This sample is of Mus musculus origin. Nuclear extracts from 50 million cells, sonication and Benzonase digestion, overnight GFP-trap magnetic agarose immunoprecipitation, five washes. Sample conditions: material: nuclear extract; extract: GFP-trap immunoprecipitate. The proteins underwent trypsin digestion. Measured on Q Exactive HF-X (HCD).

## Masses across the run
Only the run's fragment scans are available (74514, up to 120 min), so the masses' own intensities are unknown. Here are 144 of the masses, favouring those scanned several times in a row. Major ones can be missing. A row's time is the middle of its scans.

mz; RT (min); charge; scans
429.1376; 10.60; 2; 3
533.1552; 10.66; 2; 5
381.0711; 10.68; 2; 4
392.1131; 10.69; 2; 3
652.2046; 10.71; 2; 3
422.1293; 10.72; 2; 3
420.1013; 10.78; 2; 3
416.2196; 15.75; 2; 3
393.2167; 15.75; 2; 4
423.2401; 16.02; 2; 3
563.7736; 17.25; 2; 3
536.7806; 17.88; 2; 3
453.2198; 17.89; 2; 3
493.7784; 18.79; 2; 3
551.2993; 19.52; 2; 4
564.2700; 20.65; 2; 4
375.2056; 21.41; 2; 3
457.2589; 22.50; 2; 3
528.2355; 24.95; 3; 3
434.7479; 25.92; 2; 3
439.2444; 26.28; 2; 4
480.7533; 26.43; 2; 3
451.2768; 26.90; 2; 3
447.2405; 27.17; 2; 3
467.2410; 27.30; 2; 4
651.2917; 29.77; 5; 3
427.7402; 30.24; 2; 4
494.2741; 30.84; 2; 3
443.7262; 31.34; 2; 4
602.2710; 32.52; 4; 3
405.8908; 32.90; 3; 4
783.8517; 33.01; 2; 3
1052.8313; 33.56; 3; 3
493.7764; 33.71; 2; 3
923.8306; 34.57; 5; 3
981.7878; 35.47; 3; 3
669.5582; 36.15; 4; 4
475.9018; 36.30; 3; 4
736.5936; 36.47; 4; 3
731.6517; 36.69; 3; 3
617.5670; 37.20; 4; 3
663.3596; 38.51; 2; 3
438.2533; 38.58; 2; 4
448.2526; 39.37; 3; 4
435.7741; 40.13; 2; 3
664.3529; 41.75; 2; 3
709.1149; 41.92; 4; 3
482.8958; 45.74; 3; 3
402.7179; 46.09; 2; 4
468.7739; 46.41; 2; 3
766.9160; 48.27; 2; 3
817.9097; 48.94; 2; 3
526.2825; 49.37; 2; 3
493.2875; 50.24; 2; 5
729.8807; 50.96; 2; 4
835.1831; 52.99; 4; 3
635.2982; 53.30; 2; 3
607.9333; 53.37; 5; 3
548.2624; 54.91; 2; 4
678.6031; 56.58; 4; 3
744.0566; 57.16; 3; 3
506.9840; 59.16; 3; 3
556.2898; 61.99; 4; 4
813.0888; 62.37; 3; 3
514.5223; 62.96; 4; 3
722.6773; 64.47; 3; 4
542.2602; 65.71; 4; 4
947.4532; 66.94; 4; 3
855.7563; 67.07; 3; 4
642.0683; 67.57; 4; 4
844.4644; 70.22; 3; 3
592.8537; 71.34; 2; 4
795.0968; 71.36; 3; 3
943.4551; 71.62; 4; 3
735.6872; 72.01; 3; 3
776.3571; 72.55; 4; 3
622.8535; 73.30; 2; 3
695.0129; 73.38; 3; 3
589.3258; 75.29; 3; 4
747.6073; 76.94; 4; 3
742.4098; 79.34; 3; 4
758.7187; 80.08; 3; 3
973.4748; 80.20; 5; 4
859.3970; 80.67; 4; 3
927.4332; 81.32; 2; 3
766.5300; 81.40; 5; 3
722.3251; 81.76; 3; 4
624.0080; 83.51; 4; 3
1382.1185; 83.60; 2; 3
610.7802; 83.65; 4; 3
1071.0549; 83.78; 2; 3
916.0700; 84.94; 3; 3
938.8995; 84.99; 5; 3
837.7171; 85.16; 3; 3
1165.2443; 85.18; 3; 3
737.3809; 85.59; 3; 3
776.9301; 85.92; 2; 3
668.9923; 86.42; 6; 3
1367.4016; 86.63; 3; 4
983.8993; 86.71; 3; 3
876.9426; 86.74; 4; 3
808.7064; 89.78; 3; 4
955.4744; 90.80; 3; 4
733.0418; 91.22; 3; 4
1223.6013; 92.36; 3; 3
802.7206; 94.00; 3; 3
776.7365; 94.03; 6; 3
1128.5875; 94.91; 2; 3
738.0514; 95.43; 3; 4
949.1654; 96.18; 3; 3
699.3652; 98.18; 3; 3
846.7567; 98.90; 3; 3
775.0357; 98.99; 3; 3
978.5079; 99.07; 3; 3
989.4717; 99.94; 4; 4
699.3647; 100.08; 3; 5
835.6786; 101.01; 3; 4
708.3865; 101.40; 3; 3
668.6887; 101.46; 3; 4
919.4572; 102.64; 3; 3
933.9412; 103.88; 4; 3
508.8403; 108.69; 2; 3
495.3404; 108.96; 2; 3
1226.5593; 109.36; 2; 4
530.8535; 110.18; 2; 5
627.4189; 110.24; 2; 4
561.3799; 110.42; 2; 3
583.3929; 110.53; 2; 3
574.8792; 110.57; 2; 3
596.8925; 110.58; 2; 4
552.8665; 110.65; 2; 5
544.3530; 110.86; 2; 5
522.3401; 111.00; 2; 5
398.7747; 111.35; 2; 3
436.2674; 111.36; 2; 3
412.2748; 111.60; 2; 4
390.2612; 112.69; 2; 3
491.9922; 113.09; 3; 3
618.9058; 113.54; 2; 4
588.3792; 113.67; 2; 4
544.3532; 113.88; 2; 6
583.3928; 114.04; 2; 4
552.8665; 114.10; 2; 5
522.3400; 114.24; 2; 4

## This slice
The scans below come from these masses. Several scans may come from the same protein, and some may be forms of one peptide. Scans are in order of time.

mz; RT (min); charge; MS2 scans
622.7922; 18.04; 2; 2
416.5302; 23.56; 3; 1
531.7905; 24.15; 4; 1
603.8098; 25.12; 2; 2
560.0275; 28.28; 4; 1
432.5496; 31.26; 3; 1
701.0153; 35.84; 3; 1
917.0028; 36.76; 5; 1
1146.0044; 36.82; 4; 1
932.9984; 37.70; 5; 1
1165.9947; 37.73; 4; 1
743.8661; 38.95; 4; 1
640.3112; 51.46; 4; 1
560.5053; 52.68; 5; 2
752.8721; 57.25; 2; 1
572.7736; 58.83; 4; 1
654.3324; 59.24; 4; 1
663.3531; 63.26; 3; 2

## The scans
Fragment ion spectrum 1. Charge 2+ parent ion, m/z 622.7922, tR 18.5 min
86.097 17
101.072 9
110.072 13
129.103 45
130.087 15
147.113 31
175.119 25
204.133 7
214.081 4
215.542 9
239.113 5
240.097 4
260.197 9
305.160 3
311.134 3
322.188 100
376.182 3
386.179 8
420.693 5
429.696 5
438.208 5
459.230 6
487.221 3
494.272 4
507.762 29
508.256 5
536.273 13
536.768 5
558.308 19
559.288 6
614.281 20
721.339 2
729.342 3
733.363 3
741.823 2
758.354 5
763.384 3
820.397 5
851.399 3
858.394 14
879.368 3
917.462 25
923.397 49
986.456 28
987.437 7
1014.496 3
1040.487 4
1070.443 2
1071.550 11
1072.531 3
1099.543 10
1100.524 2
Putative peptide: NRDTPHSDFR (probable); else NDRTPHSDFR (outside chance)
The order of two neighbouring residues is in doubt.
Source protein: RNA binding motif protein 6 (Rbm6, S4R1W5)
Interpreted peaks, taking the likeliest candidate: 322.188 y2, 923.397 b8, 175.119 y1, 614.281 parent-NH3++, 110.072 imm(H), 386.179 b3, 459.230 a4, 758.354 y6, 487.221 b4, 305.160 y2-NH3, 721.339 b6

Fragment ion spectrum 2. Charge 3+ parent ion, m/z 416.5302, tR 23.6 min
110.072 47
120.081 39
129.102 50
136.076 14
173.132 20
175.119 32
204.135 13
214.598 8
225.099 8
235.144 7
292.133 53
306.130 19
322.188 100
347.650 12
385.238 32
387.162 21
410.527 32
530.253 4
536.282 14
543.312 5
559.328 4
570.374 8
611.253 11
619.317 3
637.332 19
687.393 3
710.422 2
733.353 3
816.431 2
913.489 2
Putative peptide: DRDSHTVDFR (secure)
Source protein: RNA binding motif protein 6 (Rbm6, S4R1W5)
Interpreted peaks: 322.188 y2, 110.072 imm(H), 120.081 imm(F), 410.527 parent-H2O+++, 175.119 y1, 387.162 b3, 637.332 y5, 306.130 b5++, 536.282 y4, 347.650 b6-H2O++, 611.253 b5, 225.099 int(SH), 619.317 y5-H2O

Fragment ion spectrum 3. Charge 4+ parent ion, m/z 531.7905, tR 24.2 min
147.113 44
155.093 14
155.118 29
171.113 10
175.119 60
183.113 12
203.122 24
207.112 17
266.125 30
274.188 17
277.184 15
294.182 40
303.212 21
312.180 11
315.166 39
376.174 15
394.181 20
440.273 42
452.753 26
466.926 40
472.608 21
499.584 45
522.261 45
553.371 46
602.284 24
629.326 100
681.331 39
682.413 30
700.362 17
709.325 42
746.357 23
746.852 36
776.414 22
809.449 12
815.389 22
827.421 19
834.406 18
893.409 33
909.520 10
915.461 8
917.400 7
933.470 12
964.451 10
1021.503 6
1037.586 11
Putative peptide: HQQLSDLHKQNLEIHRK (secure)
Source protein: RNA binding motif protein 6 (Rbm6, S4R1W5)
Interpreted peaks: 147.113 y1, 709.325 b6, 440.273 y3, 681.331 a6, 682.413 y5, 266.125 b2, 472.608 y11+++, 303.212 y2, 394.181 b3, 277.184 y4++, 376.174 b3-H2O, 809.449 y13++, 1037.586 y8, 909.520 y7

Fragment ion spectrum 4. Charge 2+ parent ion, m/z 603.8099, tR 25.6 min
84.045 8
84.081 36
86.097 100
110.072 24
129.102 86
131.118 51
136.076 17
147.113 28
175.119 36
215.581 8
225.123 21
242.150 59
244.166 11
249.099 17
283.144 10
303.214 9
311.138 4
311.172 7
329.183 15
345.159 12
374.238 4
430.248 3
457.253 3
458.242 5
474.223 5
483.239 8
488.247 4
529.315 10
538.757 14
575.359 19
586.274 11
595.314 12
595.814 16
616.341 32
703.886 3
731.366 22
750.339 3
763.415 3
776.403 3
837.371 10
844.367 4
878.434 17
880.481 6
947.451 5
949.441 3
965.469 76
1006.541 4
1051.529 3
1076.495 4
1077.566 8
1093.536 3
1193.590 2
Putative peptide: LQSFDSPERK (secure)
Source protein: RNA binding motif protein 6 (Rbm6, S4R1W5)
Interpreted peaks: 86.097 imm(L/I), 129.102 y1-H2O, 965.469 y8, 242.150 b2, 84.081 imm(K-NH3), 616.341 y5, 147.113 y1, 731.366 y6, 225.123 b2-NH3, 878.434 y7, 329.183 b3, 538.757 y9-NH3++, 529.315 y4, 303.214 y2, 483.239 y8++, 84.045 imm(E-H2O), 311.172 b3-H2O, 458.242 b4-H2O, 947.451 y8-H2O, 1076.495 y9-NH3, 1093.536 y9

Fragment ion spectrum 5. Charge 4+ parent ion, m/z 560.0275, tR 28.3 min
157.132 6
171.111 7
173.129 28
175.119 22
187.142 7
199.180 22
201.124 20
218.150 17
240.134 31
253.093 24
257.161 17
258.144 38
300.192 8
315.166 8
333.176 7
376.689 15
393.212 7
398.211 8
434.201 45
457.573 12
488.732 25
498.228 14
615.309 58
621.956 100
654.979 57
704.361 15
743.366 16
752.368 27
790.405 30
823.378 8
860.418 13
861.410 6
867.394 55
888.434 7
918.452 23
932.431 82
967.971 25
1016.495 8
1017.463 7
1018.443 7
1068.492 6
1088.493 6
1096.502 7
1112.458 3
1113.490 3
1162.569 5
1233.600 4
Putative peptide: REESIHDHAMERPAFGVQK (probable)
Source protein: RNA binding motif protein 6 (Rbm6, S4R1W5)
Interpreted peaks: 621.956 b16+++, 932.431 b16++, 615.309 b5, 654.979 b17+++, 867.394 b7, 434.201 b7++, 258.144 y2-NH3, 173.129 int(SI-CO), 752.368 b6, 967.971 y17-NH3++, 253.093 int(HD), 201.124 int(SI), 257.161 y2-H2O, 743.366 y13++, 376.689 b6++, 457.573 y12+++

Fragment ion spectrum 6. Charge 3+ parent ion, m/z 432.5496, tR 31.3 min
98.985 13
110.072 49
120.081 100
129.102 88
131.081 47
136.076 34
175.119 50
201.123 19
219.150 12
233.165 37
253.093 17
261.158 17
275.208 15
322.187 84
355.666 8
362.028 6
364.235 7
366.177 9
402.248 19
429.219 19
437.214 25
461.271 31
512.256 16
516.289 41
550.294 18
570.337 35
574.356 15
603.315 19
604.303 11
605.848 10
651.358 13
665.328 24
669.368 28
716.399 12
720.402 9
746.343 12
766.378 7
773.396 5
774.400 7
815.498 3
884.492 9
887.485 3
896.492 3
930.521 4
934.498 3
Putative peptide: GRGSATTDLDFR (secure)
Source protein: RNA binding motif protein 6 (Rbm6, S4R1W5)
Interpreted peaks: 120.081 imm(F), 322.187 y2, 175.119 y1, 437.214 y3, 665.328 y5, 429.219 b5, 550.294 y4, 512.256 b6-H2O, 746.343 b8, 766.378 y6
Probable co-eluting peptide: SAVRPASLNLNR, charge 3, m/z 433.25; its peaks: 402.248 y3, 516.289 y4, 669.368 b7, 884.492 y8, 896.492 b9

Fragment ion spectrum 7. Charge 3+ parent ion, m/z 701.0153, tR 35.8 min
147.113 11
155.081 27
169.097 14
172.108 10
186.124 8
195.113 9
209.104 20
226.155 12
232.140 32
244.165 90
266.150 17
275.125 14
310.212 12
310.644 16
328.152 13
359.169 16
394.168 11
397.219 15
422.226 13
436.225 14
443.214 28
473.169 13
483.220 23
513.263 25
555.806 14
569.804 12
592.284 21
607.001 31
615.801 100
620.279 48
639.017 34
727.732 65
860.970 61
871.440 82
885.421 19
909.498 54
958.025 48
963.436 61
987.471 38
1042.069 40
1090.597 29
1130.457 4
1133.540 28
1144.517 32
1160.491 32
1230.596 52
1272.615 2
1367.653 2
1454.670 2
Putative peptide: KGAGLGYSHPGLGSSEEIEGR (probable)
Source protein: RNA binding motif protein 6 (Rbm6, S4R1W5)
Interpreted peaks: 615.801 y12++, 871.440 b9, 963.436 y9, 1230.596 y12, 232.140 y2, 1133.540 y11, 513.263 b11++, 885.421 y17-H2O++, 436.225 b9++, 169.097 b2-NH3, 569.804 b12++, 186.124 b2, 1367.653 y13

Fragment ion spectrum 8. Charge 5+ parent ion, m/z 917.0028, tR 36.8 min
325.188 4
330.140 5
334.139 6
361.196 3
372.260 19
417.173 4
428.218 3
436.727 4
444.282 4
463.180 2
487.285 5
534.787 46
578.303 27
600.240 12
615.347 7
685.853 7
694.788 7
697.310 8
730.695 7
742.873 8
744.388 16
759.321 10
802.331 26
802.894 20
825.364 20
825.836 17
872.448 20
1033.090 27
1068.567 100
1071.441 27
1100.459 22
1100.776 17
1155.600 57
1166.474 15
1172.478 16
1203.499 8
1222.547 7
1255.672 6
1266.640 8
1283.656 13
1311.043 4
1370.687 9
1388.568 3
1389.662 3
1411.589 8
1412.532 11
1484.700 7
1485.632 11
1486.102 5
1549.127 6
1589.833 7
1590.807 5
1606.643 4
Putative peptide: GEFEHSETREGETQSGTFEHESQSDFQNSQSPVQEQDKPK (probable)
Source protein: RNA binding motif protein 6 (Rbm6, S4R1W5)
Interpreted peaks: 1068.567 y9, 1155.600 y10, 534.787 y9++, 578.303 y10++, 1033.090 b27+++, 802.331 b21+++, 872.448 y7, 372.260 y3, 744.388 y6, 1283.656 y11, 600.240 b5, 759.321 b20+++, 1370.687 y12, 697.310 int(PVQEQD), 1266.640 y11-NH3, 742.873 y13++, 685.853 y12++, 615.347 y5, 694.788 b12++, 334.139 b3, 1549.127 b27++, 487.285 y4, 330.140 int(QNS), 325.188 int(PVQ), 417.173 int(NSQS), 436.727 y7++, 428.218 y7-NH3++, 1388.568 b12, 463.180 b4

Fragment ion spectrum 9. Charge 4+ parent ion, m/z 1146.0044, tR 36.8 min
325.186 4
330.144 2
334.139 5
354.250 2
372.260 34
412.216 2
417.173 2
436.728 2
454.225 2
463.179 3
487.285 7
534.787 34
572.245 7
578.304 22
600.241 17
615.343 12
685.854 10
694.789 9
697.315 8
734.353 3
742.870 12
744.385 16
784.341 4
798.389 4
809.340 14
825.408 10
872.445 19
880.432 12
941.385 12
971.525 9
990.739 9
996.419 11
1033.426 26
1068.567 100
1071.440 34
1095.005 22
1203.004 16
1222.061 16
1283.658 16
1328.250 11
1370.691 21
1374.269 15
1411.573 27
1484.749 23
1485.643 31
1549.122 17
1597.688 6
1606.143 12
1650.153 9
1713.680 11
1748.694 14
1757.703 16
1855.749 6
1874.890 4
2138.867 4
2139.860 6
The same neutral mass as scan 8, at another charge and at about the same time. Recurring here: that scan's y7++, y9, y9++, y10++, y11, y12, y12++ and y13++.
Putative peptide: GEFEHSETREGETQSGTFEHESQSDFQNSQSPVQEQDKPK (secure)
Source protein: RNA binding motif protein 6 (Rbm6, S4R1W5)
Interpreted peaks: 1068.567 y9, 372.260 y3, 534.787 y9++, 1411.573 b25++, 1484.749 y13, 578.304 y10++, 1370.691 y12, 872.445 y7, 1549.122 b27++, 600.241 b5, 744.385 y6, 1283.658 y11, 1203.004 b21++, 1222.061 y21++, 809.340 b14++, 1748.694 b31-NH3++, 880.432 y15++, 615.343 y5, 1606.143 b28++, 941.385 b25+++, 742.870 y13++, 996.419 b18-H2O++, 685.854 y12++, 971.525 y8, 694.789 b12++, 697.315 int(PVQEQD), 487.285 y4, 572.245 a5, 2139.860 b19 13C, 334.139 b3, 1874.890 y16, 325.186 int(PVQ), 2138.867 b19, 798.389 y14-NH3++, 463.179 b4, 734.353 y13-NH3++, 354.250 y3-H2O, 417.173 int(NSQS), 436.728 y7++, 412.216 int(QSPV)

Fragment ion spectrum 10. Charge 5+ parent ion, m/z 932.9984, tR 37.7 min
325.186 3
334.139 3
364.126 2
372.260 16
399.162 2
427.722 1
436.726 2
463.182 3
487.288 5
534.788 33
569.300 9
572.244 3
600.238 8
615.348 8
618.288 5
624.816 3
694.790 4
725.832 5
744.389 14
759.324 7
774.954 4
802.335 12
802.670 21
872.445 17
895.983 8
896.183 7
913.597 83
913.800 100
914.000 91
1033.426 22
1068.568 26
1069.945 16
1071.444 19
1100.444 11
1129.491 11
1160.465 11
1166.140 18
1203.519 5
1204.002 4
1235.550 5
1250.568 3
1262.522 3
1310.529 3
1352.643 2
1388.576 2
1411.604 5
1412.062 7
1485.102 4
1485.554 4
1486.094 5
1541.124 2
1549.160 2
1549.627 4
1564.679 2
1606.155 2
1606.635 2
Against scan 9, the neutral mass is about 79.97 Da heavier. Shared peaks include that scan's y3, y4, y5, y6, y7, y7++, y9 and y9++. Shifted by that mass, divided by the ion's charge: scan 9's y10++ to 618.288, y12++ to 725.832.
Putative peptide: GEFEHSETREGETQSGTFEHESQSDFQNSQS[Phospho]PVQEQDKPK (probable)
Source protein: RNA binding motif protein 6 (Rbm6, S4R1W5)
Interpreted peaks: 534.788 y9++, 1068.568 y9, 802.670 b21+++ 13C, 872.445 y7, 372.260 y3, 1069.945 b19++, 744.389 y6, 802.335 b21+++, 569.300 y10-H3PO4++, 600.238 b5, 615.348 y5, 759.324 b20+++, 618.288 y10++, 1235.550 y10, 487.288 y4, 725.832 y12++, 694.790 b12++, 1485.102 b26++, 334.139 b3, 572.244 a5, 1310.529 b23++, 463.182 b4, 325.186 int(PVQ), 436.726 y7++, 1388.576 b12, 1606.155 b28++, 364.126 int(S[Phospho]PV), 427.722 y7-H2O++

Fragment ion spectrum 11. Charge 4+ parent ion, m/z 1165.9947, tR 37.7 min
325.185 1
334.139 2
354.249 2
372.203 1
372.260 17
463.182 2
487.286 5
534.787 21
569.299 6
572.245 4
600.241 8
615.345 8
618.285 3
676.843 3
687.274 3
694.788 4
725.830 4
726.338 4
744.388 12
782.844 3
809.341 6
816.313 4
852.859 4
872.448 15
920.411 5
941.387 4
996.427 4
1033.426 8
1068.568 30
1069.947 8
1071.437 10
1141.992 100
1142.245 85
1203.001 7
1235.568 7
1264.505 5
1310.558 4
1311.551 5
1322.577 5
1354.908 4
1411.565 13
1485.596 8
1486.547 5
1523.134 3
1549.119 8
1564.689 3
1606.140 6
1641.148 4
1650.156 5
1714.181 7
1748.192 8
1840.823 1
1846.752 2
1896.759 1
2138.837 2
The same neutral mass as scan 10, in a different charge state and at about the same time. Recurring here: that scan's y5, y6, y7, y9, y9++, y10, y10++ and y12++.
Putative peptide: GEFEHSETREGETQSGTFEHESQSDFQNSQS[Phospho]PVQEQDKPK (secure)
Source protein: RNA binding motif protein 6 (Rbm6, S4R1W5)
Interpreted peaks: 1068.568 y9, 534.787 y9++, 372.260 y3, 872.448 y7, 1411.565 b25++, 744.388 y6, 615.345 y5, 1069.947 b19++, 1748.192 b31-H3PO4++, 1549.119 b27++, 600.241 b5, 1203.001 b21++, 1235.568 y10, 1606.140 b28++, 569.299 y10-H3PO4++, 809.341 b14++, 920.411 y15++, 487.286 y4, 941.387 b25+++, 852.859 b15++, 572.245 a5, 816.313 b7, 1310.558 b23++, 1641.148 b29-NH3++, 694.788 b12++, 725.830 y12++, 996.427 b18-H2O++, 782.844 y13++, 676.843 y12-H3PO4++, 618.285 y10++, 1564.689 y13, 687.274 b6, 334.139 b3, 354.249 y3-H2O, 463.182 b4, 325.185 int(PVQ)

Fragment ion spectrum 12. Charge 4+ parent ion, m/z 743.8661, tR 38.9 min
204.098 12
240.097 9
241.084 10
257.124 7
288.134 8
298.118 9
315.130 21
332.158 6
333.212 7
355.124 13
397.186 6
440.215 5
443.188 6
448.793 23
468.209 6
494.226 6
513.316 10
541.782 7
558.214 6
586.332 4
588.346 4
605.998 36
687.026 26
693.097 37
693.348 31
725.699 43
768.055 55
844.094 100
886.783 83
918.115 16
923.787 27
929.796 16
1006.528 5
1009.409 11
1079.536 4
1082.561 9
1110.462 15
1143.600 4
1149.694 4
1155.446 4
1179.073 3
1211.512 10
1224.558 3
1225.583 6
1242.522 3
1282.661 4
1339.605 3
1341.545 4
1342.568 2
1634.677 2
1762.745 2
Putative peptide: DAQQDLQDQDYRTGPSEEKPNRLIR (probable)
Source protein: RNA binding motif protein 6 (Rbm6, S4R1W5)
Interpreted peaks: 844.094 y21+++, 886.783 y22+++, 768.055 y19+++, 605.998 y15+++, 687.026 y17+++, 448.793 y7++, 315.130 b3, 513.316 y8++, 257.124 int(QQ), 558.214 b5, 443.188 b4

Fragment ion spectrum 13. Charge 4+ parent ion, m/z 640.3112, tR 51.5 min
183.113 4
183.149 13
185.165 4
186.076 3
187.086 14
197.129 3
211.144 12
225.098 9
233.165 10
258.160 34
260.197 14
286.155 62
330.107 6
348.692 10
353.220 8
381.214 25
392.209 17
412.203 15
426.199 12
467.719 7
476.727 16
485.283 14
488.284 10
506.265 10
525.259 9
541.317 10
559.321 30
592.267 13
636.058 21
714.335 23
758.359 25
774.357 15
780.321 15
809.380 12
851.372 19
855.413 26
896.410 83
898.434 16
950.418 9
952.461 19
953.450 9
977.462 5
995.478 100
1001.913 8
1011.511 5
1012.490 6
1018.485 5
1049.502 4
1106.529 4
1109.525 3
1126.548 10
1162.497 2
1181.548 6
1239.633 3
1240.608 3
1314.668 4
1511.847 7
Putative peptide: NRTGPMGHTYGFIDLDSHAEALR (secure)
Source protein: RNA binding motif protein 6 (Rbm6, S4R1W5)
Interpreted peaks: 559.321 y5, 714.335 b7, 636.058 parent-NH3++++, 392.209 y7++, 476.727 b9++, 898.434 y8, 774.357 b14++, 426.199 b8++, 1126.548 y10, 348.692 y6++, 488.284 y4, 506.265 y9++, 467.719 b9-H2O++, 1011.511 y9, 1239.633 y11, 1109.525 y10-NH3

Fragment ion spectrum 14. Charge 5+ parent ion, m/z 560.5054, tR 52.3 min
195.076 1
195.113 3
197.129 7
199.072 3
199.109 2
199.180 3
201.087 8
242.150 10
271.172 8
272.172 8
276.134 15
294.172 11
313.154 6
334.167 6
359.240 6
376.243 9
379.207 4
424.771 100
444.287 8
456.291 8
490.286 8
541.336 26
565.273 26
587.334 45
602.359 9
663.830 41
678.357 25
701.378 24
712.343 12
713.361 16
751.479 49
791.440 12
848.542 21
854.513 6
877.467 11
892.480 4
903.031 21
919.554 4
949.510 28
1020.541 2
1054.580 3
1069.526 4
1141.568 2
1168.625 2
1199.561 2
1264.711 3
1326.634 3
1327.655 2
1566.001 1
Putative peptide: FQESTSEGKPPLEDVFKKPLPPTVK (probable)
Source protein: RNA binding motif protein 6 (Rbm6, S4R1W5)
Interpreted peaks: 751.479 y7, 541.336 y5, 903.031 y16++, 276.134 b2, 602.359 y16+++, 376.243 y7++, 271.172 y5++, 444.287 y4, 854.513 y15++
Probable co-eluting peptide: KEAGTKEEPVAADVINPMALR, charge 4, m/z 560.55; its peaks: 359.240 y3, 490.286 y4, 587.334 y5, 701.378 y6

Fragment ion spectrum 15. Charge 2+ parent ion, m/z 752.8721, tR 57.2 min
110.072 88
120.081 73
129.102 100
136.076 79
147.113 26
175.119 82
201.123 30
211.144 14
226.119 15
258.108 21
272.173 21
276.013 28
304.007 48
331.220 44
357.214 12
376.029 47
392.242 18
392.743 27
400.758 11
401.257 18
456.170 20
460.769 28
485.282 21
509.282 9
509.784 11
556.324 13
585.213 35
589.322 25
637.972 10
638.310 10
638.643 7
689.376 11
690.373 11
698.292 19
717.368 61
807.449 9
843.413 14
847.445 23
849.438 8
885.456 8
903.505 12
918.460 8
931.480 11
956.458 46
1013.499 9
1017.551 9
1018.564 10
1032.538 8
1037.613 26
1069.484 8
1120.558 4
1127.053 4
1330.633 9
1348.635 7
Putative peptide: [Gln->pyro-Glu]-QSEQELAYLERR (secure)
Source protein: RNA binding motif protein 6 (Rbm6, S4R1W5)
Interpreted peaks: 175.119 y1, 136.076 imm(Y), 331.220 y2, 585.213 b5, 460.769 y7++, 589.322 y9++, 456.170 b4, 698.292 b6, 556.324 y4-NH3, 903.505 y7-NH3, 807.449 y6, 1330.633 b11, 1032.538 y8-NH3

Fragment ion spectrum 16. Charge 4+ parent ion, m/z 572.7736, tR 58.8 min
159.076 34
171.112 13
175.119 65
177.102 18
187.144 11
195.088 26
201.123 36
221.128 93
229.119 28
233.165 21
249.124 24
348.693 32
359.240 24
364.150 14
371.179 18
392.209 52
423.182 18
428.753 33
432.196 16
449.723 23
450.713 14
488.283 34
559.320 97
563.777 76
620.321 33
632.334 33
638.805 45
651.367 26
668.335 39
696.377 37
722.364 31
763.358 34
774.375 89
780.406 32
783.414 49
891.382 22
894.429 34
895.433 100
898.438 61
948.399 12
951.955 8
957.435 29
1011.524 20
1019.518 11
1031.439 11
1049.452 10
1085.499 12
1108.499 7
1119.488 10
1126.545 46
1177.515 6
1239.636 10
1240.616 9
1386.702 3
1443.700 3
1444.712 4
Relative to scan 13, the neutral mass is about 270.15 Da lighter. The peaks in common include scan 13's y4, y5, y6++, y7++, y8, y9, y10 and y11.
Putative peptide: TGPMGHTYGFIDLDSHAEALR (secure)
Source protein: RNA binding motif protein 6 (Rbm6, S4R1W5)
Interpreted peaks: 559.320 y5, 563.777 y10++, 175.119 y1, 898.438 y8, 392.209 y7++, 783.414 y7, 1126.545 y10, 696.377 y6, 201.123 int(ID-CO), 488.283 y4, 159.076 b2, 620.321 y11++, 348.693 y6++, 722.364 y13++, 229.119 int(ID), 195.088 int(GH), 359.240 y3, 449.723 y8++, 1011.524 y9, 423.182 b8++, 1085.499 y20-NH3++, 1031.439 b10-H2O, 1239.636 y11, 1049.452 b10, 1386.702 y12

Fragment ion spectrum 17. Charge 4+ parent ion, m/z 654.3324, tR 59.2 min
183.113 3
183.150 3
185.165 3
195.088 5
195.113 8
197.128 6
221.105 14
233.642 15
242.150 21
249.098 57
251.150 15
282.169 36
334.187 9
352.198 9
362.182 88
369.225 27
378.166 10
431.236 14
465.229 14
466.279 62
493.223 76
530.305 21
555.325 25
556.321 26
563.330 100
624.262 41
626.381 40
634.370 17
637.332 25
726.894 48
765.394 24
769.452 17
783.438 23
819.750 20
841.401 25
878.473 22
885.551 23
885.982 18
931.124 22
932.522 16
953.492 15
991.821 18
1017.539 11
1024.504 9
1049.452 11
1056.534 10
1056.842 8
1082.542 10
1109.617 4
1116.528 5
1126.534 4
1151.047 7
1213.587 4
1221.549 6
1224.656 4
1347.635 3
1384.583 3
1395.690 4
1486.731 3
Relative to scan 16, the neutral mass is about 326.24 Da heavier. Recurring here: scan 16's b10. Moved by the same mass, divided by the ion's charge: that scan's y5 to 885.551 (y8 here), y7++ to 555.325 (y10++ here), y10++ to 726.894 (y13++ here), y11++ to 783.438 (y14++ here).
Putative peptide: TGPMGHTYGFIDLDSHAEALRVVK (probable)
Source protein: RNA binding motif protein 6 (Rbm6, S4R1W5)
Interpreted peaks: 726.894 y13++, 555.325 y10++, 885.551 y8, 783.438 y14++, 1049.452 b10, 1017.539 y18++, 1126.534 b21-H2O++

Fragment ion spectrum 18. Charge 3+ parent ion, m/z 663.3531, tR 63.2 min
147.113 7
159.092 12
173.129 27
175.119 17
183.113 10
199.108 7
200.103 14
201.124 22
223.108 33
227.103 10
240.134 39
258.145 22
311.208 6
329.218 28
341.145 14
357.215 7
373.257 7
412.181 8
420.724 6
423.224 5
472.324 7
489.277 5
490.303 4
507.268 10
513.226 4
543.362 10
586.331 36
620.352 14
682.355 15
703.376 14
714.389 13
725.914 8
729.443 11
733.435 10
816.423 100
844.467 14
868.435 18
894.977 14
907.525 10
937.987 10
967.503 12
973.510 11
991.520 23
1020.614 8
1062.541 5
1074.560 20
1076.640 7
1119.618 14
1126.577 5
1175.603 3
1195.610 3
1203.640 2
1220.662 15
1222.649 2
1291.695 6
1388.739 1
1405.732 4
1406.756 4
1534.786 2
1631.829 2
Putative peptide: LSGVPENATKEEILNAFR (secure)
Source protein: RNA binding motif protein 6 (Rbm6, S4R1W5)
Interpreted peaks: 816.423 y14++, 240.134 b3-H2O, 329.218 a4, 173.129 a2, 991.520 y8, 258.145 b3, 201.124 b2, 175.119 y1, 1220.662 y10, 844.467 y7-H2O, 703.376 y12++, 1119.618 y9, 341.145 int(PEN), 620.352 y5, 973.510 y8-H2O, 937.987 y17++, 227.103 int(PE), 507.268 y4, 733.435 y6, 183.113 b2-H2O, 412.181 int(PENA), 199.108 int(PE-CO), 357.215 b4, 1291.695 y11, 1126.577 b11, 1405.732 y12, 1631.829 y14, 1534.786 y13, 1203.640 y10-NH3

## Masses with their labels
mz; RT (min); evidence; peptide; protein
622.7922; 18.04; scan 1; NRDTPHSDFR; Rbm6
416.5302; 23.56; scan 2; DRDSHTVDFR; Rbm6
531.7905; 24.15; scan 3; HQQLSDLHKQNLEIHRK; Rbm6
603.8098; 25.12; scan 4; LQSFDSPERK; Rbm6
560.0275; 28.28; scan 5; REESIHDHAMERPAFGVQK; Rbm6
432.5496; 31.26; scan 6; GRGSATTDLDFR; Rbm6
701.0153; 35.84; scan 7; KGAGLGYSHPGLGSSEEIEGR; Rbm6
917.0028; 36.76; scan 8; GEFEHSETREGETQSGTFEHESQSDFQNSQSPVQEQDKPK; Rbm6
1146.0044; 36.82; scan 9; GEFEHSETREGETQSGTFEHESQSDFQNSQSPVQEQDKPK; Rbm6
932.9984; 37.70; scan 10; GEFEHSETREGETQSGTFEHESQSDFQNSQS[Phospho]PVQEQDKPK; Rbm6
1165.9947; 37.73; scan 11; GEFEHSETREGETQSGTFEHESQSDFQNSQS[Phospho]PVQEQDKPK; Rbm6
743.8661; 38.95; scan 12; DAQQDLQDQDYRTGPSEEKPNRLIR; Rbm6
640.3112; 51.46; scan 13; NRTGPMGHTYGFIDLDSHAEALR; Rbm6
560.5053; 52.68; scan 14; FQESTSEGKPPLEDVFKKPLPPTVK; Rbm6
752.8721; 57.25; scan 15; [Gln->pyro-Glu]-QSEQELAYLERR; Rbm6
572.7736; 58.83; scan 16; TGPMGHTYGFIDLDSHAEALR; Rbm6
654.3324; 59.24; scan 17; TGPMGHTYGFIDLDSHAEALRVVK; Rbm6
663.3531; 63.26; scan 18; LSGVPENATKEEILNAFR; Rbm6

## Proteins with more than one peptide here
- Scans 1, 2, 3, 4, 5, 6, 7, 8, 9, 10, 11, 12, 13, 14, 15, 16, 17 and 18: 15 peptides of RNA binding motif protein 6 (Rbm6, S4R1W5). These scans cover residues 157-166, 237-258, 313-371, 435-477, 689-714, 860-884, 968-984, 987-998, 1015-1024 and 1061-1081 of its 1118 residues.